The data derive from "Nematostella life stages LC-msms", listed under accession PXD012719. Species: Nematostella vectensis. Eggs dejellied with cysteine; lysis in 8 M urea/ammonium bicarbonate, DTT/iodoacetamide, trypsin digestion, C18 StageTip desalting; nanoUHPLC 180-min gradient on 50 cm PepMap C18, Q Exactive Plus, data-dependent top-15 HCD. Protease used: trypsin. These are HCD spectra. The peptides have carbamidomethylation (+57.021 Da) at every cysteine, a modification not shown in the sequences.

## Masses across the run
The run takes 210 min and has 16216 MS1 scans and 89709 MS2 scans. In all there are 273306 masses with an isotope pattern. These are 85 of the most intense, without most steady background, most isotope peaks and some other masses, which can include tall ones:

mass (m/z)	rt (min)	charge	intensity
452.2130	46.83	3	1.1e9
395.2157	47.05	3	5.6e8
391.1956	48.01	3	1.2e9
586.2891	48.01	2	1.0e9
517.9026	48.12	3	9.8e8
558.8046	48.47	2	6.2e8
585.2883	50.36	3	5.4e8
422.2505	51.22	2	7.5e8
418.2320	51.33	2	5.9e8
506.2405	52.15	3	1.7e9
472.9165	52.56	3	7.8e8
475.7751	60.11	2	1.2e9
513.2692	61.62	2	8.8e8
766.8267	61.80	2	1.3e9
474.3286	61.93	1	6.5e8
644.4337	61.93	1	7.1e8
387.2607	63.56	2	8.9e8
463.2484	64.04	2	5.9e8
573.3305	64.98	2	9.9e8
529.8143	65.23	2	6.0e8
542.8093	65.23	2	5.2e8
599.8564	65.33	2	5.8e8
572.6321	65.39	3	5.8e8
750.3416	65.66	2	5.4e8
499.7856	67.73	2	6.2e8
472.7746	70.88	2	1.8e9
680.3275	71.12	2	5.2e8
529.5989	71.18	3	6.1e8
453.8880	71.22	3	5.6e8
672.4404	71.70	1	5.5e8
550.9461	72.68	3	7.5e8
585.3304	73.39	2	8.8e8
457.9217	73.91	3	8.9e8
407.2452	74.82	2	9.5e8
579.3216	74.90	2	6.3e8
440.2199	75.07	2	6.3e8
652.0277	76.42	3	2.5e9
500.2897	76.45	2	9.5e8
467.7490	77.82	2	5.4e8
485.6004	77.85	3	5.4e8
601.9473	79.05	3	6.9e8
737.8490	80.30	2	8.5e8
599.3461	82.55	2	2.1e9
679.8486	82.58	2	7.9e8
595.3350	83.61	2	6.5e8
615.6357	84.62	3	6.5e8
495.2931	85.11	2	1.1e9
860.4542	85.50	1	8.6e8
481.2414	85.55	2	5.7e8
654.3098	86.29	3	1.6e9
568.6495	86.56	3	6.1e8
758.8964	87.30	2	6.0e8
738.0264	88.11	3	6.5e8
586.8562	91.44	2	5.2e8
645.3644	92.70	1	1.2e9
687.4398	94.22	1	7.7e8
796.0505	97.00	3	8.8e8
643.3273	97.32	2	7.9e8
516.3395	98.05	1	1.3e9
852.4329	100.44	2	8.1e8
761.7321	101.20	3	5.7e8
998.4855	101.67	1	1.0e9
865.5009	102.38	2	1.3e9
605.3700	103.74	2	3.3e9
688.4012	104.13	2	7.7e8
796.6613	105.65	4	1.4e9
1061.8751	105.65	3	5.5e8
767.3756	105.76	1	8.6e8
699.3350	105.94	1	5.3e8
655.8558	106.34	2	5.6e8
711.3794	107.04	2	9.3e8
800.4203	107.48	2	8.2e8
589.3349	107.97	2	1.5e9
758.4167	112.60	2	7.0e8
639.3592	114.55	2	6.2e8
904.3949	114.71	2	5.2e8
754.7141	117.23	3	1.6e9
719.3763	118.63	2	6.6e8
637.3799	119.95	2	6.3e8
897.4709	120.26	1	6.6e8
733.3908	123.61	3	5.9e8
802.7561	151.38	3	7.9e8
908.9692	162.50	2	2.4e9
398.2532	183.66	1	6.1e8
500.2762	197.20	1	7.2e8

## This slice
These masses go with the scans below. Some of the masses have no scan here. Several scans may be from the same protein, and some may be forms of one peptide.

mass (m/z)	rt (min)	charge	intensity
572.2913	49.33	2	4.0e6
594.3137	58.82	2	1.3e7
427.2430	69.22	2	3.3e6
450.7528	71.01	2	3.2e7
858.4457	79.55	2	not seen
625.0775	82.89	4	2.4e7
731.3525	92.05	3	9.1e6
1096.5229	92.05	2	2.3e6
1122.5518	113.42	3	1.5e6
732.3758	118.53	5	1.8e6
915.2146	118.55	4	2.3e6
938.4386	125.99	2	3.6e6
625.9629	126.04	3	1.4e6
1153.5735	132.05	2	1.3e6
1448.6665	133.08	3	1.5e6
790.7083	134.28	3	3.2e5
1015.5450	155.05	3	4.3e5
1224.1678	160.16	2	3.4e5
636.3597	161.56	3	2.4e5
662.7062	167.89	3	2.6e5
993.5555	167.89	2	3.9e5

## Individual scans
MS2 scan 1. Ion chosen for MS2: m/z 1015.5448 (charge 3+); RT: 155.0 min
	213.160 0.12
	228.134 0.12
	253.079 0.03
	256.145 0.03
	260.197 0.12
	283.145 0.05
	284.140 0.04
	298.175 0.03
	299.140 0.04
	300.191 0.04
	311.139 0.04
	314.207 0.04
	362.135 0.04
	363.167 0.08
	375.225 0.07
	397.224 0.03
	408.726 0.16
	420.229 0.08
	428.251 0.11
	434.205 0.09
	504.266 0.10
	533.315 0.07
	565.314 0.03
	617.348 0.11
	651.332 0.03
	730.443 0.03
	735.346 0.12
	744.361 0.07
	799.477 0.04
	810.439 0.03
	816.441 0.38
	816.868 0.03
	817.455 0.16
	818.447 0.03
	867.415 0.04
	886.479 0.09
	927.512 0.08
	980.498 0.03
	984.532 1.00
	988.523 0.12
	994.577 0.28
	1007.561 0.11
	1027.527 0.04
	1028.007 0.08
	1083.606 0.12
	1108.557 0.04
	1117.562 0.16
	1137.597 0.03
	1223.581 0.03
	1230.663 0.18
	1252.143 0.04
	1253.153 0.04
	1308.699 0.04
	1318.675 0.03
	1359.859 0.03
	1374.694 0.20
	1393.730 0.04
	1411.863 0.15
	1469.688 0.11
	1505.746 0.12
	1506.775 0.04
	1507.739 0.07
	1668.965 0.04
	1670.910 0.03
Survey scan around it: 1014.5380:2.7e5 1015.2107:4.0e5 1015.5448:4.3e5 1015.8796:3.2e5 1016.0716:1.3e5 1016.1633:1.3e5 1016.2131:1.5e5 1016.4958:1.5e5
Possible sequences: {"SLVQIETGVKPLSSVMGSLEEEILEDIK with an M+1 precursor": "99%"}
Ions assigned:
	213.160 0.12 unknown
	228.134 0.12 unknown
	253.079 0.03 unknown
	256.145 0.03 unknown
	260.197 0.12 y(2)
	283.145 0.05 unknown
	284.140 0.04 unknown
	298.175 0.03 PLS internal
	299.140 0.04 unknown
	300.191 0.04 b(3)
	311.139 0.04 unknown
	314.207 0.04 unknown
	362.135 0.04 unknown
	363.167 0.08 unknown
	375.225 0.07 y(3)
	397.224 0.03 unknown
	408.726 0.16 unknown
	420.229 0.08 unknown
	428.251 0.11 b(4)
	434.205 0.09 unknown
	504.266 0.10 y(4)
	533.315 0.07 unknown
	565.314 0.03 unknown
	617.348 0.11 y(5)
	651.332 0.03 unknown
	730.443 0.03 y(6)
	735.346 0.12 unknown
	744.361 0.07 y(13)-H2O++
	799.477 0.04 unknown
	810.439 0.03 b(8)-H2O
	816.441 0.38 unknown
	816.868 0.03 unknown
	817.455 0.16 unknown
	818.447 0.03 unknown
	867.415 0.04 unknown
	886.479 0.09 unknown
	927.512 0.08 b(9)
	980.498 0.03 unknown
	984.532 1.00 unknown
	988.523 0.12 y(8)
	994.577 0.28 unknown
	1007.561 0.11 unknown
	1027.527 0.04 unknown
	1028.007 0.08 unknown
	1083.606 0.12 unknown
	1108.557 0.04 unknown
	1117.562 0.16 y(9)
	1137.597 0.03 unknown
	1223.581 0.03 unknown
	1230.663 0.18 y(10)
	1252.143 0.04 y(23)++
	1253.153 0.04 unknown
	1308.699 0.04 y(24)++
	1318.675 0.03 unknown
	1359.859 0.03 unknown
	1374.694 0.20 y(12)
	1393.730 0.04 unknown
	1411.863 0.15 unknown
	1469.688 0.11 unknown
	1505.746 0.12 y(13)
	1506.775 0.04 unknown
	1507.739 0.07 unknown
	1668.965 0.04 unknown
	1670.910 0.03 unknown

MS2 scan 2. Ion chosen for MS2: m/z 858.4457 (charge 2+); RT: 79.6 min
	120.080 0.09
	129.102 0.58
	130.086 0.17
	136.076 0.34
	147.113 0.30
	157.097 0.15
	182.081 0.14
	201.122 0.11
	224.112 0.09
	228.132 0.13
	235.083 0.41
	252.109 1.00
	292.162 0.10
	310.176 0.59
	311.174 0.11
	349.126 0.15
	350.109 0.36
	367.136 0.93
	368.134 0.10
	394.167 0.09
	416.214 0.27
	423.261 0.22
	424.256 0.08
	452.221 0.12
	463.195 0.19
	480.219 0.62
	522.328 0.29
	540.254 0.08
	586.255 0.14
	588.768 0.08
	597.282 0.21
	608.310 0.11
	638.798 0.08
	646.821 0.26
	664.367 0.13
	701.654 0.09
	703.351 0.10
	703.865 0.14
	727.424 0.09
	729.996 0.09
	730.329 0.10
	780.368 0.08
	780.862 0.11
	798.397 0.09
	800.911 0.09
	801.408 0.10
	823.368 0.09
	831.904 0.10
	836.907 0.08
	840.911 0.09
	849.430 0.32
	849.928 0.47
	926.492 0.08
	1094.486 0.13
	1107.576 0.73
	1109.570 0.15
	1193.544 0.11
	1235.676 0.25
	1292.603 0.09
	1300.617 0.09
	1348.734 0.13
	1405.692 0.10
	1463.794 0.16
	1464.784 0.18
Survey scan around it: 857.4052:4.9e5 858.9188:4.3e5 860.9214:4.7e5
Possible sequences: {"NHDIKPEMLDVLYK with an M+1 precursor": "99%"}
Ions assigned:
	120.080 0.09 unknown
	129.102 0.58 y(1)-H2O
	130.086 0.17 y(1)-NH3
	136.076 0.34 imm. Y
	147.113 0.30 y(1)
	157.097 0.15 unknown
	182.081 0.14 unknown
	201.122 0.11 unknown
	224.112 0.09 a(2)
	228.132 0.13 unknown
	235.083 0.41 b(2)-NH3
	252.109 1.00 b(2)
	292.162 0.10 unknown
	310.176 0.59 y(2)
	311.174 0.11 unknown
	349.126 0.15 b(3)-H2O
	350.109 0.36 b(3)-NH3
	367.136 0.93 b(3)
	368.134 0.10 unknown
	394.167 0.09 unknown
	416.214 0.27 unknown
	423.261 0.22 y(3)
	424.256 0.08 unknown
	452.221 0.12 a(4)
	463.195 0.19 b(4)-NH3
	480.219 0.62 b(4)
	522.328 0.29 y(4)
	540.254 0.08 unknown
	586.255 0.14 PEMLD internal
	588.768 0.08 b(10)-NH3++
	597.282 0.21 b(10)++
	608.310 0.11 b(5)
	638.798 0.08 unknown
	646.821 0.26 b(11)++
	664.367 0.13 unknown
	701.654 0.09 unknown
	703.351 0.10 b(12)++
	703.865 0.14 unknown
	727.424 0.09 unknown
	729.996 0.09 unknown
	730.329 0.10 unknown
	780.368 0.08 unknown
	780.862 0.11 unknown
	798.397 0.09 unknown
	800.911 0.09 y(13)++
	801.408 0.10 y(13)++ 13C
	823.368 0.09 unknown
	831.904 0.10 unknown
	836.907 0.08 unknown
	840.911 0.09 unknown
	849.430 0.32 parent-NH3++
	849.928 0.47 parent-NH3++ 13C
	926.492 0.08 unknown
	1094.486 0.13 unknown
	1107.576 0.73 y(9)
	1109.570 0.15 unknown
	1193.544 0.11 b(10)
	1235.676 0.25 y(10)
	1292.603 0.09 unknown
	1300.617 0.09 unknown
	1348.734 0.13 y(11)
	1405.692 0.10 b(12)
	1463.794 0.16 y(12)
	1464.784 0.18 unknown

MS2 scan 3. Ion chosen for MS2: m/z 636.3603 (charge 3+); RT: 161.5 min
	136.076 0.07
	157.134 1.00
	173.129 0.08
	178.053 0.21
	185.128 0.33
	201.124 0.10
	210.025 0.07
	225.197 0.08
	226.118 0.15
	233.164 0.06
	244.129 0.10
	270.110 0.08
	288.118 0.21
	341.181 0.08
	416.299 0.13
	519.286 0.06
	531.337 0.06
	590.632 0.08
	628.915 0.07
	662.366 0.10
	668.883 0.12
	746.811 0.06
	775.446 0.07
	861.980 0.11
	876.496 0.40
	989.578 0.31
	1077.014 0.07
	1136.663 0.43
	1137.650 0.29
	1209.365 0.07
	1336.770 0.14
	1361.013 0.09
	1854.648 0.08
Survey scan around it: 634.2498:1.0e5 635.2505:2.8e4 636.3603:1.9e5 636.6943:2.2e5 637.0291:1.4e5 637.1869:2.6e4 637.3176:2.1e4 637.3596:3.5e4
Possible sequences: {"AIADTVSLFITIMDKLR": "99%"}
Ions assigned:
	136.076 0.07 unknown
	157.134 1.00 a(2)
	173.129 0.08 TV-CO internal
	178.053 0.21 unknown
	185.128 0.33 b(2)
	201.124 0.10 TV internal
	210.025 0.07 unknown
	225.197 0.08 unknown
	226.118 0.15 unknown
	233.164 0.06 unknown
	244.129 0.10 DK internal
	270.110 0.08 ADT-H2O internal
	288.118 0.21 ADT internal
	341.181 0.08 unknown
	416.299 0.13 y(3)
	519.286 0.06 unknown
	531.337 0.06 unknown
	590.632 0.08 unknown
	628.915 0.07 unknown
	662.366 0.10 y(5)
	668.883 0.12 y(11)++
	746.811 0.06 unknown
	775.446 0.07 y(6)
	861.980 0.11 y(15)++
	876.496 0.40 y(7)
	989.578 0.31 y(8)
	1077.014 0.07 unknown
	1136.663 0.43 y(9)
	1137.650 0.29 unknown
	1209.365 0.07 unknown
	1336.770 0.14 y(11)
	1361.013 0.09 unknown
	1854.648 0.08 unknown

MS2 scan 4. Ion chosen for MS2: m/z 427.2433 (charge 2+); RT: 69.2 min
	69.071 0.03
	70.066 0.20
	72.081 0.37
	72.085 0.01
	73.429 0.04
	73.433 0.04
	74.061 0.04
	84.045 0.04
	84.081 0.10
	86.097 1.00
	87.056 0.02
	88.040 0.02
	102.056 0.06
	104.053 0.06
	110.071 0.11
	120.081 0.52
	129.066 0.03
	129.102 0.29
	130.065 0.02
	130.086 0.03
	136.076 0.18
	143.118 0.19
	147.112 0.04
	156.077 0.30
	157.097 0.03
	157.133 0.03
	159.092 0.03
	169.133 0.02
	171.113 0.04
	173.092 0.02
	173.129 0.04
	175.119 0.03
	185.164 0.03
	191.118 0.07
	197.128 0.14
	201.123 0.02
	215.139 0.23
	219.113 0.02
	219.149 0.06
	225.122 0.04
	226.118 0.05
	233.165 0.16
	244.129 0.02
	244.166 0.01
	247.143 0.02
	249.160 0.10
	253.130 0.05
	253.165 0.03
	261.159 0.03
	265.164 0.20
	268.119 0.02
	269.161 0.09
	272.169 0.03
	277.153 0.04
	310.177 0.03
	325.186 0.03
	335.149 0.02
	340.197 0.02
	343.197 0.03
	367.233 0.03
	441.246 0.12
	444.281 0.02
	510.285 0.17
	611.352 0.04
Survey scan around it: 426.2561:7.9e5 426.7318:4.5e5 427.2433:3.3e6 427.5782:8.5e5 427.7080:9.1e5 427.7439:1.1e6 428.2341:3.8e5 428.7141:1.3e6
Possible sequences: {"EIGITALH": "75%", "other": "25%"}
Ions assigned:
	69.071 0.03 unknown
	70.066 0.20 unknown
	72.081 0.37 unknown
	72.085 0.01 unknown
	73.429 0.04 unknown
	73.433 0.04 unknown
	74.061 0.04 imm. T
	84.045 0.04 imm. E-H2O
	84.081 0.10 unknown
	86.097 1.00 imm. L/I
	87.056 0.02 unknown
	88.040 0.02 unknown
	102.056 0.06 a(1)
	104.053 0.06 unknown
	110.071 0.11 imm. H
	120.081 0.52 unknown
	129.066 0.03 unknown
	129.102 0.29 unknown
	130.065 0.02 unknown
	130.086 0.03 unknown
	136.076 0.18 unknown
	143.118 0.19 unknown
	147.112 0.04 unknown
	156.077 0.30 y(1)
	157.097 0.03 unknown
	157.133 0.03 unknown
	159.092 0.03 unknown
	169.133 0.02 unknown
	171.113 0.04 unknown
	173.092 0.02 unknown
	173.129 0.04 unknown
	175.119 0.03 unknown
	185.164 0.03 unknown
	191.118 0.07 unknown
	197.128 0.14 unknown
	201.123 0.02 unknown
	215.139 0.23 a(2)
	219.113 0.02 unknown
	219.149 0.06 unknown
	225.122 0.04 b(2)-H2O
	226.118 0.05 unknown
	233.165 0.16 unknown
	244.129 0.02 unknown
	244.166 0.01 unknown
	247.143 0.02 unknown
	249.160 0.10 unknown
	253.130 0.05 unknown
	253.165 0.03 unknown
	261.159 0.03 unknown
	265.164 0.20 unknown
	268.119 0.02 unknown
	269.161 0.09 y(2)
	272.169 0.03 unknown
	277.153 0.04 unknown
	310.177 0.03 unknown
	325.186 0.03 unknown
	335.149 0.02 unknown
	340.197 0.02 y(3)
	343.197 0.03 GITA internal
	367.233 0.03 unknown
	441.246 0.12 y(4)
	444.281 0.02 unknown
	510.285 0.17 unknown
	611.352 0.04 y(6)

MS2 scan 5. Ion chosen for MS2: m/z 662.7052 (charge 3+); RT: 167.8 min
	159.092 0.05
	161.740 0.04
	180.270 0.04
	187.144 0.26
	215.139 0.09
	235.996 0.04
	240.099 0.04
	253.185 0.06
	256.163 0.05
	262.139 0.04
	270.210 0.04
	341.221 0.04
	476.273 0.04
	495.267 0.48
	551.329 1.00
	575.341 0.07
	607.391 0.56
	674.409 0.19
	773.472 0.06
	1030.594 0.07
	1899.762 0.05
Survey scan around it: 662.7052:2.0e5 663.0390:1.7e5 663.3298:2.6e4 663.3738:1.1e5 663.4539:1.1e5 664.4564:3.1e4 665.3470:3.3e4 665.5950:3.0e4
Possible sequences: {"TLLSVDDLVEQVVVTLDK": "90%"}
Ions assigned:
	159.092 0.05 unknown
	161.740 0.04 unknown
	180.270 0.04 unknown
	187.144 0.26 a(2)
	215.139 0.09 b(2)
	235.996 0.04 unknown
	240.099 0.04 unknown
	253.185 0.06 unknown
	256.163 0.05 unknown
	262.139 0.04 y(2)
	270.210 0.04 unknown
	341.221 0.04 unknown
	476.273 0.04 y(4)
	495.267 0.48 unknown
	551.329 1.00 unknown
	575.341 0.07 y(5)
	607.391 0.56 unknown
	674.409 0.19 y(6)
	773.472 0.06 y(7)
	1030.594 0.07 y(9)
	1899.762 0.05 unknown

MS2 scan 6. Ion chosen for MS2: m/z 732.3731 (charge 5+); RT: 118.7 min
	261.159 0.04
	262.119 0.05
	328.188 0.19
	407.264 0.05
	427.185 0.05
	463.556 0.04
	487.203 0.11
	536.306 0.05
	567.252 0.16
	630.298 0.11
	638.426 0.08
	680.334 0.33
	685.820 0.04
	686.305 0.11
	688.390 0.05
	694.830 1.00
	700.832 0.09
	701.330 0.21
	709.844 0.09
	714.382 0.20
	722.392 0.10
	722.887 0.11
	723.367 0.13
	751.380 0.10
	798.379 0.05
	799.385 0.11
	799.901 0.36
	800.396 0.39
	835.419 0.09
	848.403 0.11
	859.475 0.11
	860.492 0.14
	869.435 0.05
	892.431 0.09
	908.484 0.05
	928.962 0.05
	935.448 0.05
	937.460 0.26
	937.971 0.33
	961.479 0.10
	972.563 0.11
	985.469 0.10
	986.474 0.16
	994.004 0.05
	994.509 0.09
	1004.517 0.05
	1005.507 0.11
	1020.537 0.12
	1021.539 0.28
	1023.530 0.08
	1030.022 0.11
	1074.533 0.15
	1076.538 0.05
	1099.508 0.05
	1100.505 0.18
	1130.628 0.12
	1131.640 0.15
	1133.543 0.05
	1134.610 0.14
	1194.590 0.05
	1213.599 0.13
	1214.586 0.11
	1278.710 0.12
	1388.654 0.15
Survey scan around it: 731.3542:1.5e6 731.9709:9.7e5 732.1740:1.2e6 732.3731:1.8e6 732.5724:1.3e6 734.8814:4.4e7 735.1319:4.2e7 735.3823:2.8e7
Possible sequences: {"SHLDNLPDLSKLPDVDGGLAPLPSAGDLFASSSGHR with an M+2 precursor": "90%"}
Ions assigned:
	261.159 0.04 LF internal
	262.119 0.05 unknown
	328.188 0.19 unknown
	407.264 0.05 unknown
	427.185 0.05 PDVD internal
	463.556 0.04 y(14)+++
	487.203 0.11 unknown
	536.306 0.05 unknown
	567.252 0.16 b(5)
	630.298 0.11 y(6)
	638.426 0.08 unknown
	680.334 0.33 b(6)
	685.820 0.04 y(14)-H2O++
	686.305 0.11 y(14)-NH3++
	688.390 0.05 unknown
	694.830 1.00 y(14)++
	700.832 0.09 unknown
	701.330 0.21 y(7)
	709.844 0.09 unknown
	714.382 0.20 unknown
	722.392 0.10 unknown
	722.887 0.11 unknown
	723.367 0.13 unknown
	751.380 0.10 y(15)++
	798.379 0.05 unknown
	799.385 0.11 unknown
	799.901 0.36 y(16)++
	800.396 0.39 y(16)++ 13C
	835.419 0.09 y(17)++
	848.403 0.11 y(8)
	859.475 0.11 unknown
	860.492 0.14 unknown
	869.435 0.05 unknown
	892.431 0.09 b(8)
	908.484 0.05 unknown
	928.962 0.05 b(18)-NH3++
	935.448 0.05 unknown
	937.460 0.26 b(18)++
	937.971 0.33 unknown
	961.479 0.10 y(9)
	972.563 0.11 unknown
	985.469 0.10 unknown
	986.474 0.16 unknown
	994.004 0.05 b(19)++
	994.509 0.09 b(19)++ 13C
	1004.517 0.05 unknown
	1005.507 0.11 b(9)
	1020.537 0.12 b(20)-H2O++
	1021.539 0.28 unknown
	1023.530 0.08 unknown
	1030.022 0.11 unknown
	1074.533 0.15 b(10)-H2O
	1076.538 0.05 unknown
	1099.508 0.05 unknown
	1100.505 0.18 unknown
	1130.628 0.12 unknown
	1131.640 0.15 unknown
	1133.543 0.05 y(11)
	1134.610 0.14 b(22)++
	1194.590 0.05 unknown
	1213.599 0.13 unknown
	1214.586 0.11 unknown
	1278.710 0.12 unknown
	1388.654 0.15 y(14)

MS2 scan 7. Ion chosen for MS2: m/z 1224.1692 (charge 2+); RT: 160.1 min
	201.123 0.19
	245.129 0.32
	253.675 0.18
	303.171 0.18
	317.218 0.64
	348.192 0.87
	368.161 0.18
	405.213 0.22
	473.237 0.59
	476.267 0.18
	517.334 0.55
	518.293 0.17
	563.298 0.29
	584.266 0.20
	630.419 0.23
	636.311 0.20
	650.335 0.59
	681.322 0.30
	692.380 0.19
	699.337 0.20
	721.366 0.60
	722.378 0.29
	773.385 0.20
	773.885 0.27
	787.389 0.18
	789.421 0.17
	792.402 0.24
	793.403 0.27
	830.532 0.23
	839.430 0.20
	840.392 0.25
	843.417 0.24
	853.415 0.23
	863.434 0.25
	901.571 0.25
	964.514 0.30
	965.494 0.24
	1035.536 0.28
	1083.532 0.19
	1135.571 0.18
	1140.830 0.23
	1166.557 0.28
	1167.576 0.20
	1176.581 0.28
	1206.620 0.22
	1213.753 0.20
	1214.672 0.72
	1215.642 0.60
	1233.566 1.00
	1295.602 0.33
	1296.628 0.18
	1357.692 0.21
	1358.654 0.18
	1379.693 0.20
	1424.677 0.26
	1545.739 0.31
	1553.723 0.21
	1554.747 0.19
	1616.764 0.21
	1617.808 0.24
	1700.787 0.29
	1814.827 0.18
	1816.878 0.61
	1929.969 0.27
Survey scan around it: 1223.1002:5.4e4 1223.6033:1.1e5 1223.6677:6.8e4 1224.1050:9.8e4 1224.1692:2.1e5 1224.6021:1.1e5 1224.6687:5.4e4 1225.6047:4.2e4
Possible sequences: {"ATFAELREEADQLAASLLSLGIK with an M+1 precursor": "80%", "other": "20%"}
Ions assigned:
	201.123 0.19 unknown
	245.129 0.32 unknown
	253.675 0.18 unknown
	303.171 0.18 unknown
	317.218 0.64 y(3)
	348.192 0.87 unknown
	368.161 0.18 unknown
	405.213 0.22 unknown
	473.237 0.59 unknown
	476.267 0.18 unknown
	517.334 0.55 y(5)
	518.293 0.17 unknown
	563.298 0.29 unknown
	584.266 0.20 unknown
	630.419 0.23 y(6)
	636.311 0.20 unknown
	650.335 0.59 unknown
	681.322 0.30 b(12)++
	692.380 0.19 unknown
	699.337 0.20 unknown
	721.366 0.60 unknown
	722.378 0.29 unknown
	773.385 0.20 b(14)++
	773.885 0.27 b(14)++ 13C
	787.389 0.18 unknown
	789.421 0.17 b(7)
	792.402 0.24 unknown
	793.403 0.27 unknown
	830.532 0.23 y(8)
	839.430 0.20 unknown
	840.392 0.25 unknown
	843.417 0.24 b(16)-H2O++
	853.415 0.23 unknown
	863.434 0.25 unknown
	901.571 0.25 y(9)
	964.514 0.30 unknown
	965.494 0.24 b(18)++
	1035.536 0.28 unknown
	1083.532 0.19 unknown
	1135.571 0.18 unknown
	1140.830 0.23 unknown
	1166.557 0.28 unknown
	1167.576 0.20 unknown
	1176.581 0.28 unknown
	1206.620 0.22 unknown
	1213.753 0.20 y(12)
	1214.672 0.72 parent-H2O++
	1215.642 0.60 unknown
	1233.566 1.00 b(11)
	1295.602 0.33 unknown
	1296.628 0.18 unknown
	1357.692 0.21 unknown
	1358.654 0.18 unknown
	1379.693 0.20 unknown
	1424.677 0.26 unknown
	1545.739 0.31 b(14)
	1553.723 0.21 unknown
	1554.747 0.19 unknown
	1616.764 0.21 b(15)
	1617.808 0.24 unknown
	1700.787 0.29 unknown
	1814.827 0.18 unknown
	1816.878 0.61 b(17)
	1929.969 0.27 b(18)

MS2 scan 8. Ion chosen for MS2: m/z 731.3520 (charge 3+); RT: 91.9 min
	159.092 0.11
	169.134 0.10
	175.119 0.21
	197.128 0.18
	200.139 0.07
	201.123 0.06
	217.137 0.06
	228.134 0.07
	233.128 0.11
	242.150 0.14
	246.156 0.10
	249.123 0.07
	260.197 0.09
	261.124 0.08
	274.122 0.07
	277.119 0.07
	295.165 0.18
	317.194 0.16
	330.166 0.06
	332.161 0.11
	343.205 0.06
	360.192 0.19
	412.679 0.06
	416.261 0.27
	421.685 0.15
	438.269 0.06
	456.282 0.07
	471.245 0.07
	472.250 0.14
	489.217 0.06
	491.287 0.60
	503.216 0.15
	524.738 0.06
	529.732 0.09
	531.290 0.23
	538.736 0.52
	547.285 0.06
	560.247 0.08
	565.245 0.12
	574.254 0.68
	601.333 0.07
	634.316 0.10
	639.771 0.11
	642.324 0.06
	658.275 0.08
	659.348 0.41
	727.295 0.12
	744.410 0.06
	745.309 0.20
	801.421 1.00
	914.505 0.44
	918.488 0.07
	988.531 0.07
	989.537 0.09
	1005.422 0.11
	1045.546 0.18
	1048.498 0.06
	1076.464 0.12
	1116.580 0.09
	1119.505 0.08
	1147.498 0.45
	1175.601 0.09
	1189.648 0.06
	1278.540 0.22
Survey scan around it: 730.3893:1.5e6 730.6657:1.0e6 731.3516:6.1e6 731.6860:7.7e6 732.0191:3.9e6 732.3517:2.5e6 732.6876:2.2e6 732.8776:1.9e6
Possible sequences: {"ADRDEASPYAAMLAAQDVAAR": "99%"}
Ions assigned:
	159.092 0.11 unknown
	169.134 0.10 unknown
	175.119 0.21 y(1)
	197.128 0.18 unknown
	200.139 0.07 unknown
	201.123 0.06 unknown
	217.137 0.06 unknown
	228.134 0.07 unknown
	233.128 0.11 PY-CO internal
	242.150 0.14 VAA internal
	246.156 0.10 y(2)
	249.123 0.07 unknown
	260.197 0.09 unknown
	261.124 0.08 PY internal
	274.122 0.07 AAM internal
	277.119 0.07 unknown
	295.165 0.18 unknown
	317.194 0.16 y(3)
	330.166 0.06 unknown
	332.161 0.11 PYA internal
	343.205 0.06 unknown
	360.192 0.19 unknown
	412.679 0.06 b(8)-H2O++
	416.261 0.27 y(4)
	421.685 0.15 b(8)++
	438.269 0.06 unknown
	456.282 0.07 unknown
	471.245 0.07 unknown
	472.250 0.14 unknown
	489.217 0.06 unknown
	491.287 0.60 unknown
	503.216 0.15 b(9)++
	524.738 0.06 unknown
	529.732 0.09 b(10)-H2O++
	531.290 0.23 y(5)
	538.736 0.52 b(10)++
	547.285 0.06 unknown
	560.247 0.08 unknown
	565.245 0.12 b(11)-H2O++
	574.254 0.68 b(11)++
	601.333 0.07 unknown
	634.316 0.10 unknown
	639.771 0.11 b(12)++
	642.324 0.06 y(6)-NH3
	658.275 0.08 b(6)
	659.348 0.41 y(6)
	727.295 0.12 b(7)-H2O
	744.410 0.06 unknown
	745.309 0.20 b(7)
	801.421 1.00 y(8)
	914.505 0.44 y(9)
	918.488 0.07 unknown
	988.531 0.07 unknown
	989.537 0.09 unknown
	1005.422 0.11 b(9)
	1045.546 0.18 y(10)
	1048.498 0.06 unknown
	1076.464 0.12 b(10)
	1116.580 0.09 y(11)
	1119.505 0.08 a(11)
	1147.498 0.45 b(11)
	1175.601 0.09 unknown
	1189.648 0.06 unknown
	1278.540 0.22 b(12)

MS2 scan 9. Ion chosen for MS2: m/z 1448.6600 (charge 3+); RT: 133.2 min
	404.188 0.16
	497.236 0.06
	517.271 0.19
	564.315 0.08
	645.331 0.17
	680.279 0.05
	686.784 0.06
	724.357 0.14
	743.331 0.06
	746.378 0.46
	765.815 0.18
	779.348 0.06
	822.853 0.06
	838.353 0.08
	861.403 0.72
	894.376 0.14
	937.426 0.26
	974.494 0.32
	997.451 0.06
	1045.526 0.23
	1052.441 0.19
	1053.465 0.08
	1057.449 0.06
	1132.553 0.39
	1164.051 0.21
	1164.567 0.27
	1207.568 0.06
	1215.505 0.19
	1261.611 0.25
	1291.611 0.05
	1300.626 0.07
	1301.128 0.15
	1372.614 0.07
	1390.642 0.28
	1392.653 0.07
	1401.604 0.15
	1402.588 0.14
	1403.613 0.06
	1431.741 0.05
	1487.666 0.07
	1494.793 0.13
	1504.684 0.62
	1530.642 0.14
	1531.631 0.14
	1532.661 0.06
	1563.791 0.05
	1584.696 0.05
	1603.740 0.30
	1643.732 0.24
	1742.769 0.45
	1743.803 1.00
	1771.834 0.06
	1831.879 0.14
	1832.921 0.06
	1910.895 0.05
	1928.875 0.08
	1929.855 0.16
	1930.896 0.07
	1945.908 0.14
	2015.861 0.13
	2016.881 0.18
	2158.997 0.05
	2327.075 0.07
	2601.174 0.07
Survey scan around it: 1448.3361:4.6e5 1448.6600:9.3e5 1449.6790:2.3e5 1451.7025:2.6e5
Possible sequences: no confident match

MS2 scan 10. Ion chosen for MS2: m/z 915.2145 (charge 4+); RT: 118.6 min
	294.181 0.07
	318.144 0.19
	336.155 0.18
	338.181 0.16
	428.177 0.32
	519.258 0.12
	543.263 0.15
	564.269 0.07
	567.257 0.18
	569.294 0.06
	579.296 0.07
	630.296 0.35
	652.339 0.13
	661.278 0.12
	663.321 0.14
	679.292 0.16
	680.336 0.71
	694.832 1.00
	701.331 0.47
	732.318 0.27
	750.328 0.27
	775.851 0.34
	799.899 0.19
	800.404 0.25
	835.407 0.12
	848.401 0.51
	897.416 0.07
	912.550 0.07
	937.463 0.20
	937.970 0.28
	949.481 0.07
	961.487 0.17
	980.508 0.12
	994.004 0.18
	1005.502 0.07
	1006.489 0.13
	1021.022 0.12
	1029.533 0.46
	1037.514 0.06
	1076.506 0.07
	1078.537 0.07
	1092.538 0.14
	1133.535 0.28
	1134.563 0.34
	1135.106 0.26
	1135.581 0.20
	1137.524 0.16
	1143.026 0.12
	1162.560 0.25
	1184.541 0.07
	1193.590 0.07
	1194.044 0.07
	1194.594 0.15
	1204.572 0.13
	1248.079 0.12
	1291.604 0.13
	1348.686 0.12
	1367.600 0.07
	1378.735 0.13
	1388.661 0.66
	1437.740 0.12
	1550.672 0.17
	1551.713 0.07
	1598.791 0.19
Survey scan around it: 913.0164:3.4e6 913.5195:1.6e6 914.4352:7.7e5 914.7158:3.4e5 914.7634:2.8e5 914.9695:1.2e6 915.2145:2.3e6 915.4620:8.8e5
Possible sequences: {"SHLDNLPDLSKLPDVDGGLAPLPSAGDLFASSSGHR with an M+2 precursor": "99%"}
Ions assigned:
	294.181 0.07 unknown
	318.144 0.19 unknown
	336.155 0.18 unknown
	338.181 0.16 b(3)
	428.177 0.32 PSAGD internal
	519.258 0.12 unknown
	543.263 0.15 y(5)
	564.269 0.07 unknown
	567.257 0.18 b(5)
	569.294 0.06 unknown
	579.296 0.07 unknown
	630.296 0.35 y(6)
	652.339 0.13 a(6)
	661.278 0.12 unknown
	663.321 0.14 b(6)-NH3
	679.292 0.16 unknown
	680.336 0.71 b(6)
	694.832 1.00 y(14)++
	701.331 0.47 y(7)
	732.318 0.27 unknown
	750.328 0.27 unknown
	775.851 0.34 unknown
	799.899 0.19 y(16)++
	800.404 0.25 y(16)++ 13C
	835.407 0.12 y(17)++
	848.401 0.51 y(8)
	897.416 0.07 unknown
	912.550 0.07 unknown
	937.463 0.20 b(18)++
	937.970 0.28 b(18)++ 13C
	949.481 0.07 unknown
	961.487 0.17 y(9)
	980.508 0.12 unknown
	994.004 0.18 b(19)++
	1005.502 0.07 b(9)
	1006.489 0.13 y(21)++
	1021.022 0.12 b(20)-NH3++
	1029.533 0.46 b(20)++
	1037.514 0.06 unknown
	1076.506 0.07 y(10)
	1078.537 0.07 unknown
	1092.538 0.14 b(10)
	1133.535 0.28 y(11)
	1134.563 0.34 unknown
	1135.106 0.26 unknown
	1135.581 0.20 unknown
	1137.524 0.16 unknown
	1143.026 0.12 unknown
	1162.560 0.25 unknown
	1184.541 0.07 unknown
	1193.590 0.07 unknown
	1194.044 0.07 unknown
	1194.594 0.15 unknown
	1204.572 0.13 y(12)
	1248.079 0.12 unknown
	1291.604 0.13 y(13)
	1348.686 0.12 unknown
	1367.600 0.07 unknown
	1378.735 0.13 unknown
	1388.661 0.66 y(14)
	1437.740 0.12 unknown
	1550.672 0.17 unknown
	1551.713 0.07 unknown
	1598.791 0.19 y(16)

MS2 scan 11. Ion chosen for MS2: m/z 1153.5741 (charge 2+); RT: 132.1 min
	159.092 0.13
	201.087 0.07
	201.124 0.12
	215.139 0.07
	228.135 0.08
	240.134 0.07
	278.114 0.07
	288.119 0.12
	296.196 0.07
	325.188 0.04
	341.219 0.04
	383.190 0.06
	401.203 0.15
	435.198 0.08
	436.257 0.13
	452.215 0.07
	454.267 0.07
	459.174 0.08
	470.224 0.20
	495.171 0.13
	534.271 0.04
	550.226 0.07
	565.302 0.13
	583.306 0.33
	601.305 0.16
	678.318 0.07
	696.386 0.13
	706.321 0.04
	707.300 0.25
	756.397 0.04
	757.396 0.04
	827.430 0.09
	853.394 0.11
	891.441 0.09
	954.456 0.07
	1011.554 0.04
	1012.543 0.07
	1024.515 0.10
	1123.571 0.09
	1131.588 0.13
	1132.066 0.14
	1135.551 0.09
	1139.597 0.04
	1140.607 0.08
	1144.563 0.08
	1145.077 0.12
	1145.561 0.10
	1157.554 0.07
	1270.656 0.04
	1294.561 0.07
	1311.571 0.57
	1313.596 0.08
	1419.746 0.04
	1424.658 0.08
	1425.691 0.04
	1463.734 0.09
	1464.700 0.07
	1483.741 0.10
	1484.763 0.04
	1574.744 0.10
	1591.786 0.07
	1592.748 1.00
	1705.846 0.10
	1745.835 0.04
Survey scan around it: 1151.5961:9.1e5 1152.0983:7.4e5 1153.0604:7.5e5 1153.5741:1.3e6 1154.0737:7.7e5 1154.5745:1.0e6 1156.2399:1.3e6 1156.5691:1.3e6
Possible sequences: {"LSAELSLPALPEMTFGDNCLK": "90%"}
Ions assigned:
	159.092 0.13 unknown
	201.087 0.07 AE internal
	201.124 0.12 b(2)
	215.139 0.07 unknown
	228.135 0.08 unknown
	240.134 0.07 unknown
	278.114 0.07 unknown
	288.119 0.12 SAE internal
	296.196 0.07 unknown
	325.188 0.04 unknown
	341.219 0.04 unknown
	383.190 0.06 b(4)-H2O
	401.203 0.15 b(4)
	435.198 0.08 unknown
	436.257 0.13 unknown
	452.215 0.07 unknown
	454.267 0.07 unknown
	459.174 0.08 unknown
	470.224 0.20 unknown
	495.171 0.13 unknown
	534.271 0.04 y(4)
	550.226 0.07 unknown
	565.302 0.13 unknown
	583.306 0.33 b(6)-H2O
	601.305 0.16 unknown
	678.318 0.07 unknown
	696.386 0.13 unknown
	706.321 0.04 y(6)
	707.300 0.25 unknown
	756.397 0.04 unknown
	757.396 0.04 unknown
	827.430 0.09 unknown
	853.394 0.11 y(7)
	891.441 0.09 unknown
	954.456 0.07 unknown
	1011.554 0.04 unknown
	1012.543 0.07 unknown
	1024.515 0.10 unknown
	1123.571 0.09 unknown
	1131.588 0.13 unknown
	1132.066 0.14 unknown
	1135.551 0.09 unknown
	1139.597 0.04 unknown
	1140.607 0.08 unknown
	1144.563 0.08 parent-H2O++
	1145.077 0.12 unknown
	1145.561 0.10 unknown
	1157.554 0.07 unknown
	1270.656 0.04 unknown
	1294.561 0.07 unknown
	1311.571 0.57 y(11)
	1313.596 0.08 unknown
	1419.746 0.04 unknown
	1424.658 0.08 y(12)
	1425.691 0.04 unknown
	1463.734 0.09 unknown
	1464.700 0.07 unknown
	1483.741 0.10 unknown
	1484.763 0.04 unknown
	1574.744 0.10 y(14)-H2O
	1591.786 0.07 unknown
	1592.748 1.00 y(14)
	1705.846 0.10 y(15)
	1745.835 0.04 unknown

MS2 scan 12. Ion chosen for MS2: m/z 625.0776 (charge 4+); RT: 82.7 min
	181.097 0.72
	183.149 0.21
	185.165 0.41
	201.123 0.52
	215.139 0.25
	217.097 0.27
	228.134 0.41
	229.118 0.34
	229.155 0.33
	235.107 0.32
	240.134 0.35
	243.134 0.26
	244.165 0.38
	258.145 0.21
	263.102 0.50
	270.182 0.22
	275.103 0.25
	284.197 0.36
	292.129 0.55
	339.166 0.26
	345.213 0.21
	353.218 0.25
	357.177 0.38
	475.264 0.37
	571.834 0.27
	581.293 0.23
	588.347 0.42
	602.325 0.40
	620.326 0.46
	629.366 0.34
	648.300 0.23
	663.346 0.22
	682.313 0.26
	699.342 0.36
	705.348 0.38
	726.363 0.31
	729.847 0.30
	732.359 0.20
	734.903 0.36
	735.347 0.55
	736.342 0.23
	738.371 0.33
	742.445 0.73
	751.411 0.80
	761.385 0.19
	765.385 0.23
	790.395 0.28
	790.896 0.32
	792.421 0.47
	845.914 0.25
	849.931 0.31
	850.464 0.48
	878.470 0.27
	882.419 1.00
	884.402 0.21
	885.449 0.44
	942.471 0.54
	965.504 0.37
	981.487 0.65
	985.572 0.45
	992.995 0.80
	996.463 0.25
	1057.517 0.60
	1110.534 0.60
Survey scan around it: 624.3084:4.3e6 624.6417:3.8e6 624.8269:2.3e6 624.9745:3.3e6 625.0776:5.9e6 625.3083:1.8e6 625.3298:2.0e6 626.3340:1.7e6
Possible sequences: no confident match

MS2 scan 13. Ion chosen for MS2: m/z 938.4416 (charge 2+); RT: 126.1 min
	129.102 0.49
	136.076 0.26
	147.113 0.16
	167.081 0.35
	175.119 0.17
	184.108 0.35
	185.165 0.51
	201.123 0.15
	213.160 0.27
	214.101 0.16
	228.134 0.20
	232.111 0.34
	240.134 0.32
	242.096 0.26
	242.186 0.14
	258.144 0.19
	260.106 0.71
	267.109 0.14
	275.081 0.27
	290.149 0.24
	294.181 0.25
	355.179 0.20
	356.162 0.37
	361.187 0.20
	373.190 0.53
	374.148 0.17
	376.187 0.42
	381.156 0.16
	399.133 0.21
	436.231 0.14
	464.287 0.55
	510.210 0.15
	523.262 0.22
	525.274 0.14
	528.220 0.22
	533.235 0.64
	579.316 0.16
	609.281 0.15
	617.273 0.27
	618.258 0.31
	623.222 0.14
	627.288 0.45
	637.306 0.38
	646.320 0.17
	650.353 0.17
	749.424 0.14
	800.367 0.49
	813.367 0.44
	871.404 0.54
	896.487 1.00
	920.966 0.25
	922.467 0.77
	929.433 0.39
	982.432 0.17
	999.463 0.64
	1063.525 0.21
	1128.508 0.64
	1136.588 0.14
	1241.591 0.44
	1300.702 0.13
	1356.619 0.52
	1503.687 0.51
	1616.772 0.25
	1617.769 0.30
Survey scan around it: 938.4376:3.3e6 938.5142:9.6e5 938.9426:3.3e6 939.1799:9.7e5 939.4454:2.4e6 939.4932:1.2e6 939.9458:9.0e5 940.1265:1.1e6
Possible sequences: {"QMLFDLEQAYNSFNR": "99%"}
Ions assigned:
	129.102 0.49 unknown
	136.076 0.26 imm. Y
	147.113 0.16 unknown
	167.081 0.35 unknown
	175.119 0.17 y(1)
	184.108 0.35 unknown
	185.165 0.51 unknown
	201.123 0.15 unknown
	213.160 0.27 unknown
	214.101 0.16 unknown
	228.134 0.20 unknown
	232.111 0.34 a(2)
	240.134 0.32 unknown
	242.096 0.26 b(2)-H2O
	242.186 0.14 unknown
	258.144 0.19 unknown
	260.106 0.71 b(2)
	267.109 0.14 unknown
	275.081 0.27 unknown
	290.149 0.24 unknown
	294.181 0.25 unknown
	355.179 0.20 b(3)-H2O
	356.162 0.37 b(3)-NH3
	361.187 0.20 unknown
	373.190 0.53 b(3)
	374.148 0.17 unknown
	376.187 0.42 LFD internal
	381.156 0.16 unknown
	399.133 0.21 unknown
	436.231 0.14 y(3)
	464.287 0.55 unknown
	510.210 0.15 unknown
	523.262 0.22 y(4)
	525.274 0.14 unknown
	528.220 0.22 unknown
	533.235 0.64 unknown
	579.316 0.16 unknown
	609.281 0.15 unknown
	617.273 0.27 b(5)-H2O
	618.258 0.31 b(5)-NH3
	623.222 0.14 unknown
	627.288 0.45 unknown
	637.306 0.38 y(5)
	646.320 0.17 unknown
	650.353 0.17 unknown
	749.424 0.14 unknown
	800.367 0.49 y(6)
	813.367 0.44 unknown
	871.404 0.54 y(7)
	896.487 1.00 unknown
	920.966 0.25 unknown
	922.467 0.77 unknown
	929.433 0.39 parent-H2O++
	982.432 0.17 y(8)-NH3
	999.463 0.64 y(8)
	1063.525 0.21 unknown
	1128.508 0.64 y(9)
	1136.588 0.14 unknown
	1241.591 0.44 y(10)
	1300.702 0.13 unknown
	1356.619 0.52 y(11)
	1503.687 0.51 y(12)
	1616.772 0.25 y(13)
	1617.769 0.30 y(13) 13C

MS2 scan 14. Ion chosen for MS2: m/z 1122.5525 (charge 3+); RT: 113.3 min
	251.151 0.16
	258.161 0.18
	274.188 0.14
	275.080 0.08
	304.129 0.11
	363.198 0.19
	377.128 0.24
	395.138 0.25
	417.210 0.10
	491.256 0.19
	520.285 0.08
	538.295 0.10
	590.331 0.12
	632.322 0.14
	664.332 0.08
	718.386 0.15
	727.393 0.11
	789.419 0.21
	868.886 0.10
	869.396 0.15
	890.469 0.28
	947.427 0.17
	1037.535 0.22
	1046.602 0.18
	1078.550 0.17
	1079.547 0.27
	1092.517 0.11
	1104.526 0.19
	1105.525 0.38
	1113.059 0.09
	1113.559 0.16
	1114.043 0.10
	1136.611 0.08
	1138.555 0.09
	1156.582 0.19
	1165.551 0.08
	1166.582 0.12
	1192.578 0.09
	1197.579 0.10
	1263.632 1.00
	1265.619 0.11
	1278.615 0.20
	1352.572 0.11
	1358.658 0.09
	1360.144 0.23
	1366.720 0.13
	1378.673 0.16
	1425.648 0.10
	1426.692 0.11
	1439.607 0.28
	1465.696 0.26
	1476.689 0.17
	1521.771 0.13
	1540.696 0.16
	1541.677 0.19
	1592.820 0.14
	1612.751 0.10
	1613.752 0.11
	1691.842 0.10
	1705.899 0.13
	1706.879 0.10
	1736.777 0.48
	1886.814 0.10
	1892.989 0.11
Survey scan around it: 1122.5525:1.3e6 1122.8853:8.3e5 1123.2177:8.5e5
Possible sequences: {"ELKDLQAQTEPIINCFSDPEFTAQVQSTR": "99%"}
Ions assigned:
	251.151 0.16 unknown
	258.161 0.18 y(2)-H2O
	274.188 0.14 unknown
	275.080 0.08 NC internal
	304.129 0.11 unknown
	363.198 0.19 y(3)
	377.128 0.24 CFS-H2O internal
	395.138 0.25 CFS internal
	417.210 0.10 unknown
	491.256 0.19 y(4)
	520.285 0.08 unknown
	538.295 0.10 unknown
	590.331 0.12 y(5)
	632.322 0.14 y(11)++
	664.332 0.08 unknown
	718.386 0.15 y(6)
	727.393 0.11 b(6)
	789.419 0.21 y(7)
	868.886 0.10 unknown
	869.396 0.15 unknown
	890.469 0.28 y(8)
	947.427 0.17 unknown
	1037.535 0.22 y(9)
	1046.602 0.18 unknown
	1078.550 0.17 unknown
	1079.547 0.27 unknown
	1092.517 0.11 unknown
	1104.526 0.19 unknown
	1105.525 0.38 y(19)++
	1113.059 0.09 unknown
	1113.559 0.16 unknown
	1114.043 0.10 unknown
	1136.611 0.08 unknown
	1138.555 0.09 b(10)-H2O
	1156.582 0.19 b(10)
	1165.551 0.08 unknown
	1166.582 0.12 y(10)
	1192.578 0.09 unknown
	1197.579 0.10 unknown
	1263.632 1.00 y(11)
	1265.619 0.11 unknown
	1278.615 0.20 unknown
	1352.572 0.11 unknown
	1358.658 0.09 unknown
	1360.144 0.23 unknown
	1366.720 0.13 b(12)
	1378.673 0.16 y(12)
	1425.648 0.10 unknown
	1426.692 0.11 unknown
	1439.607 0.28 unknown
	1465.696 0.26 y(13)
	1476.689 0.17 unknown
	1521.771 0.13 unknown
	1540.696 0.16 unknown
	1541.677 0.19 unknown
	1592.820 0.14 unknown
	1612.751 0.10 y(14)
	1613.752 0.11 y(14) 13C
	1691.842 0.10 unknown
	1705.899 0.13 unknown
	1706.879 0.10 unknown
	1736.777 0.48 unknown
	1886.814 0.10 y(16)
	1892.989 0.11 unknown

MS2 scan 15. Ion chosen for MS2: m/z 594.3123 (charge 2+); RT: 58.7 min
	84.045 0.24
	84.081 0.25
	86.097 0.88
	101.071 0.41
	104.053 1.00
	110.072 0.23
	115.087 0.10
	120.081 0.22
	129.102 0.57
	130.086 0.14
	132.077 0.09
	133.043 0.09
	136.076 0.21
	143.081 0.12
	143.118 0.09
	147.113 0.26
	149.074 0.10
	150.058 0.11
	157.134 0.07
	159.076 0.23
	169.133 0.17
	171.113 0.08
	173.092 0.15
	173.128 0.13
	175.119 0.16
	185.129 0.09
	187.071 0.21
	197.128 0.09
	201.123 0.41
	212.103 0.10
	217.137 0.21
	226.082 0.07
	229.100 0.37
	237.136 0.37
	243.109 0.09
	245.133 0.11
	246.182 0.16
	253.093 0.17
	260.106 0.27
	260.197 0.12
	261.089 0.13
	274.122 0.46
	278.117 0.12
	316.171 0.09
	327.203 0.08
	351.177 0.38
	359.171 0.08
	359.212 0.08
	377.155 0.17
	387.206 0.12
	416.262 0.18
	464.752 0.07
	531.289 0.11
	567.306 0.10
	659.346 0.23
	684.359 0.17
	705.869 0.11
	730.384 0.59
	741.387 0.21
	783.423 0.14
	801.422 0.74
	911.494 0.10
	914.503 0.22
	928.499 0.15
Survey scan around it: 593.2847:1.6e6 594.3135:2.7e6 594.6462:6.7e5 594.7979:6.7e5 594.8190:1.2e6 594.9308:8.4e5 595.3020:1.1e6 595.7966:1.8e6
Against scan 8, this peptide measures about 1004.42 Da lighter. Recurring here: that scan's y(1), y(4), y(5), y(6), y(8) and y(9). Shifted by that mass: scan 8's b(12) to 274.122 (b(3) here).
Possible sequences: {"AAMLAAQDVAAR": "99%"}
Ions assigned:
	84.045 0.24 imm. Q-NH3
	84.081 0.25 unknown
	86.097 0.88 imm. L/I
	101.071 0.41 imm. Q
	104.053 1.00 imm. M
	110.072 0.23 unknown
	115.087 0.10 a(2)
	120.081 0.22 unknown
	129.102 0.57 unknown
	130.086 0.14 unknown
	132.077 0.09 unknown
	133.043 0.09 unknown
	136.076 0.21 unknown
	143.081 0.12 b(2)
	143.118 0.09 unknown
	147.113 0.26 unknown
	149.074 0.10 unknown
	150.058 0.11 unknown
	157.134 0.07 unknown
	159.076 0.23 unknown
	169.133 0.17 unknown
	171.113 0.08 unknown
	173.092 0.15 unknown
	173.128 0.13 unknown
	175.119 0.16 y(1)
	185.129 0.09 unknown
	187.071 0.21 unknown
	197.128 0.09 unknown
	201.123 0.41 unknown
	212.103 0.10 unknown
	217.137 0.21 unknown
	226.082 0.07 unknown
	229.100 0.37 unknown
	237.136 0.37 unknown
	243.109 0.09 unknown
	245.133 0.11 unknown
	246.182 0.16 unknown
	253.093 0.17 unknown
	260.106 0.27 unknown
	260.197 0.12 unknown
	261.089 0.13 unknown
	274.122 0.46 b(3)
	278.117 0.12 unknown
	316.171 0.09 AML internal
	327.203 0.08 unknown
	351.177 0.38 unknown
	359.171 0.08 unknown
	359.212 0.08 a(4)
	377.155 0.17 unknown
	387.206 0.12 b(4)
	416.262 0.18 y(4)
	464.752 0.07 unknown
	531.289 0.11 y(5)
	567.306 0.10 unknown
	659.346 0.23 y(6)
	684.359 0.17 unknown
	705.869 0.11 unknown
	730.384 0.59 y(7)
	741.387 0.21 unknown
	783.423 0.14 unknown
	801.422 0.74 y(8)
	911.494 0.10 unknown
	914.503 0.22 y(9)
	928.499 0.15 unknown

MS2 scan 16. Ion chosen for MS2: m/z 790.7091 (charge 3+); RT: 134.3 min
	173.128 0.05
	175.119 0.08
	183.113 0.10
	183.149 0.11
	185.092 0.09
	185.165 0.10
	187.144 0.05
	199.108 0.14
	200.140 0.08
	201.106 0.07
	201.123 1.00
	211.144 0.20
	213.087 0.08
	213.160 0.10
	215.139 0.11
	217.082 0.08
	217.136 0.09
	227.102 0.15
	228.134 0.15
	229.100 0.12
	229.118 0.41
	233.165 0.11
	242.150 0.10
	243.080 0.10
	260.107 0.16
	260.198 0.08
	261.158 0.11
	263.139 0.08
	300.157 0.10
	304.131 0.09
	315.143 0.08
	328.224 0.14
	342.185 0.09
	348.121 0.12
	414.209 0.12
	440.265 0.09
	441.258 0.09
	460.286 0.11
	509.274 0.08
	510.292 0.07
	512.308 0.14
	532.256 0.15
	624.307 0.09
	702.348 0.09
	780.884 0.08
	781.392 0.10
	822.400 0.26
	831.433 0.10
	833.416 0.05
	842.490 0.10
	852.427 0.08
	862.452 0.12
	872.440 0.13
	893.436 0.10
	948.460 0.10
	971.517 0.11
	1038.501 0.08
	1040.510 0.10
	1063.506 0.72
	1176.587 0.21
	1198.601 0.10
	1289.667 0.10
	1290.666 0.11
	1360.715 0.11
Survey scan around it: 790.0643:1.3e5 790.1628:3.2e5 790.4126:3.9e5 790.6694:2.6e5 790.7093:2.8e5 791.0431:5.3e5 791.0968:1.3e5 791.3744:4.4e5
Possible sequences: {"DLMDTMATMAILPEDFDGKQK": "90%"}
Ions assigned:
	173.128 0.05 unknown
	175.119 0.08 unknown
	183.113 0.10 unknown
	183.149 0.11 unknown
	185.092 0.09 unknown
	185.165 0.10 unknown
	187.144 0.05 unknown
	199.108 0.14 unknown
	200.140 0.08 unknown
	201.106 0.07 unknown
	201.123 1.00 a(2)
	211.144 0.20 unknown
	213.087 0.08 unknown
	213.160 0.10 unknown
	215.139 0.11 unknown
	217.082 0.08 unknown
	217.136 0.09 unknown
	227.102 0.15 unknown
	228.134 0.15 unknown
	229.100 0.12 unknown
	229.118 0.41 b(2)
	233.165 0.11 unknown
	242.150 0.10 unknown
	243.080 0.10 unknown
	260.107 0.16 unknown
	260.198 0.08 unknown
	261.158 0.11 unknown
	263.139 0.08 unknown
	300.157 0.10 unknown
	304.131 0.09 TMA internal
	315.143 0.08 unknown
	328.224 0.14 unknown
	342.185 0.09 unknown
	348.121 0.12 MDT internal
	414.209 0.12 unknown
	440.265 0.09 unknown
	441.258 0.09 unknown
	460.286 0.11 y(4)
	509.274 0.08 unknown
	510.292 0.07 unknown
	512.308 0.14 unknown
	532.256 0.15 y(9)++
	624.307 0.09 unknown
	702.348 0.09 unknown
	780.884 0.08 unknown
	781.392 0.10 unknown
	822.400 0.26 unknown
	831.433 0.10 unknown
	833.416 0.05 unknown
	842.490 0.10 unknown
	852.427 0.08 unknown
	862.452 0.12 unknown
	872.440 0.13 unknown
	893.436 0.10 unknown
	948.460 0.10 y(17)++
	971.517 0.11 unknown
	1038.501 0.08 unknown
	1040.510 0.10 unknown
	1063.506 0.72 y(9)
	1176.587 0.21 y(10)
	1198.601 0.10 unknown
	1289.667 0.10 y(11)
	1290.666 0.11 y(11) 13C
	1360.715 0.11 y(12)

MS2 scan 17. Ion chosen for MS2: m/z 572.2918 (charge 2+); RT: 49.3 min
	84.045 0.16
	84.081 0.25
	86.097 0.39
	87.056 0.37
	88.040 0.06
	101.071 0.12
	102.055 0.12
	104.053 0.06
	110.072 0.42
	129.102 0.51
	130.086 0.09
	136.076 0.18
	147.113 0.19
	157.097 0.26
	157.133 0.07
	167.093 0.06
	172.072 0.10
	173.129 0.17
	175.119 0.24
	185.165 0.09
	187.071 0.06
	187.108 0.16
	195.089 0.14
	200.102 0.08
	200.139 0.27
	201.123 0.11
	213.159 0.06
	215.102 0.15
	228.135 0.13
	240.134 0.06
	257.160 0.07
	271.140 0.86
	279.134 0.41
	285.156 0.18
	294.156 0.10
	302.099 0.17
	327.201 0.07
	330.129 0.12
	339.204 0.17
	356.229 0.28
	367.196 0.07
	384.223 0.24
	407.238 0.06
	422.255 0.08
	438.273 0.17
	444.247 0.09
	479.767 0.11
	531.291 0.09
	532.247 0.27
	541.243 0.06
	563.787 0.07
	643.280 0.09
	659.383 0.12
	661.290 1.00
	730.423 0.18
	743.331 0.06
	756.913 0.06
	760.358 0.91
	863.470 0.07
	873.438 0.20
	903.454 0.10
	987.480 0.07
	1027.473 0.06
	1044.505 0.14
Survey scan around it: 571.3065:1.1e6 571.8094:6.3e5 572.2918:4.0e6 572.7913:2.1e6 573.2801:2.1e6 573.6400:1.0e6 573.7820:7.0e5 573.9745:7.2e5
Possible sequences: {"VGNLVENNER": "99%"}
Ions assigned:
	84.045 0.16 imm. E-H2O
	84.081 0.25 unknown
	86.097 0.39 imm. L/I
	87.056 0.37 imm. N
	88.040 0.06 unknown
	101.071 0.12 unknown
	102.055 0.12 imm. E
	104.053 0.06 unknown
	110.072 0.42 unknown
	129.102 0.51 a(2)
	130.086 0.09 unknown
	136.076 0.18 unknown
	147.113 0.19 unknown
	157.097 0.26 b(2)
	157.133 0.07 unknown
	167.093 0.06 unknown
	172.072 0.10 GN internal
	173.129 0.17 unknown
	175.119 0.24 y(1)
	185.165 0.09 LV-CO internal
	187.071 0.06 unknown
	187.108 0.16 unknown
	195.089 0.14 unknown
	200.102 0.08 unknown
	200.139 0.27 NL-CO internal
	201.123 0.11 unknown
	213.159 0.06 LV internal
	215.102 0.15 unknown
	228.135 0.13 NL internal
	240.134 0.06 unknown
	257.160 0.07 unknown
	271.140 0.86 b(3)
	279.134 0.41 unknown
	285.156 0.18 GNL internal
	294.156 0.10 unknown
	302.099 0.17 unknown
	327.201 0.07 NLV internal
	330.129 0.12 unknown
	339.204 0.17 unknown
	356.229 0.28 a(4)
	367.196 0.07 b(4)-NH3
	384.223 0.24 b(4)
	407.238 0.06 unknown
	422.255 0.08 unknown
	438.273 0.17 unknown
	444.247 0.09 unknown
	479.767 0.11 unknown
	531.291 0.09 unknown
	532.247 0.27 y(4)
	541.243 0.06 unknown
	563.787 0.07 unknown
	643.280 0.09 y(5)-H2O
	659.383 0.12 unknown
	661.290 1.00 y(5)
	730.423 0.18 unknown
	743.331 0.06 y(6)-NH3
	756.913 0.06 unknown
	760.358 0.91 y(6)
	863.470 0.07 unknown
	873.438 0.20 y(7)
	903.454 0.10 unknown
	987.480 0.07 y(8)
	1027.473 0.06 y(9)-NH3
	1044.505 0.14 y(9)

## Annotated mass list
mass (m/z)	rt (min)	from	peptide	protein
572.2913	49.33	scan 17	VGNLVENNER	PCI domain-containing protein (A7S347)
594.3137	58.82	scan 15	AAMLAAQDVAAR	40S ribosomal protein S14 (A7S2J5)
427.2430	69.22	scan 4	EIGITALH (uncertain)	40S ribosomal protein S14 (A7S2J5), if the peptide is right
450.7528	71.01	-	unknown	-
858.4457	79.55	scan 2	NHDIKPEMLDVLYK with an M+1 precursor	v1g163572
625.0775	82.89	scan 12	unknown	-
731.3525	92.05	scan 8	ADRDEASPYAAMLAAQDVAAR	40S ribosomal protein S14 (A7S2J5)
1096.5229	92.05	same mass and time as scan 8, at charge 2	ADRDEASPYAAMLAAQDVAAR	40S ribosomal protein S14 (A7S2J5)
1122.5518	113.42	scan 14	ELKDLQAQTEPIINCFSDPEFTAQVQSTR	v1g163572
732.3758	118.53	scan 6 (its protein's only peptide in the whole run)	SHLDNLPDLSKLPDVDGGLAPLPSAGDLFASSSGHR with an M+2 precursor	CID domain-containing protein (A7S712) (rests on one peptide)
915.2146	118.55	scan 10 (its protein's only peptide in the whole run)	SHLDNLPDLSKLPDVDGGLAPLPSAGDLFASSSGHR with an M+2 precursor	CID domain-containing protein (A7S712) (rests on one peptide)
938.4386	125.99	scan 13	QMLFDLEQAYNSFNR	Vacuolar protein sorting-associated protein 28 homolog (A7RWG8)
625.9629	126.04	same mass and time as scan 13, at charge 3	QMLFDLEQAYNSFNR	Vacuolar protein sorting-associated protein 28 homolog (A7RWG8)
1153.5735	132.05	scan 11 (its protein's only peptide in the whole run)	LSAELSLPALPEMTFGDNCLK	TIP41-like protein (A7RPF4) (rests on one peptide)
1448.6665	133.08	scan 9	unknown	-
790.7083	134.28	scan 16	DLMDTMATMAILPEDFDGKQK	Vacuolar protein sorting-associated protein 28 homolog (A7RWG8)
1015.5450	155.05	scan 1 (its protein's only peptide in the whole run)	SLVQIETGVKPLSSVMGSLEEEILEDIK with an M+1 precursor	Actin-related protein 10 (A7S805) (rests on one peptide)
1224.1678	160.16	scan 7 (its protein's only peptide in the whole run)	ATFAELREEADQLAASLLSLGIK with an M+1 precursor (uncertain)	Medium-chain acyl-CoA ligase ACSF2, mitochondrial (A7RFX5), if the peptide is right (rests on one peptide)
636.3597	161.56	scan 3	AIADTVSLFITIMDKLR	Vacuolar protein sorting-associated protein 28 homolog (A7RWG8)
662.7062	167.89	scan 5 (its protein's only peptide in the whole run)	TLLSVDDLVEQVVVTLDK	Sulfatase N-terminal domain-containing protein (A7RFZ5) (rests on one peptide)
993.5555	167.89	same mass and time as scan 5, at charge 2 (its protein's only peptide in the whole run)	TLLSVDDLVEQVVVTLDK	Sulfatase N-terminal domain-containing protein (A7RFZ5) (rests on one peptide)

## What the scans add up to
- Scans 2 and 14: 2 peptides of Eukaryotic translation initiation factor 3 subunit E (v1g163572, A7RWP6). These scans cover residues 81-109 and 121-134 of its 448 residues.
- Scans 3, 13 and 16: 3 peptides of Vacuolar protein sorting-associated protein 28 homolog (NEMVEDRAFT_v1g95909, A7RWG8). These scans cover residues 113-129, 144-164 and 188-202 of its 207 residues.
- Scans 8 and 15: 2 peptides of 40S ribosomal protein S14 (NEMVEDRAFT_v1g165664, A7S2J5). These scans cover residues 66-86 of its 153 residues. Scan 4 may belong here too.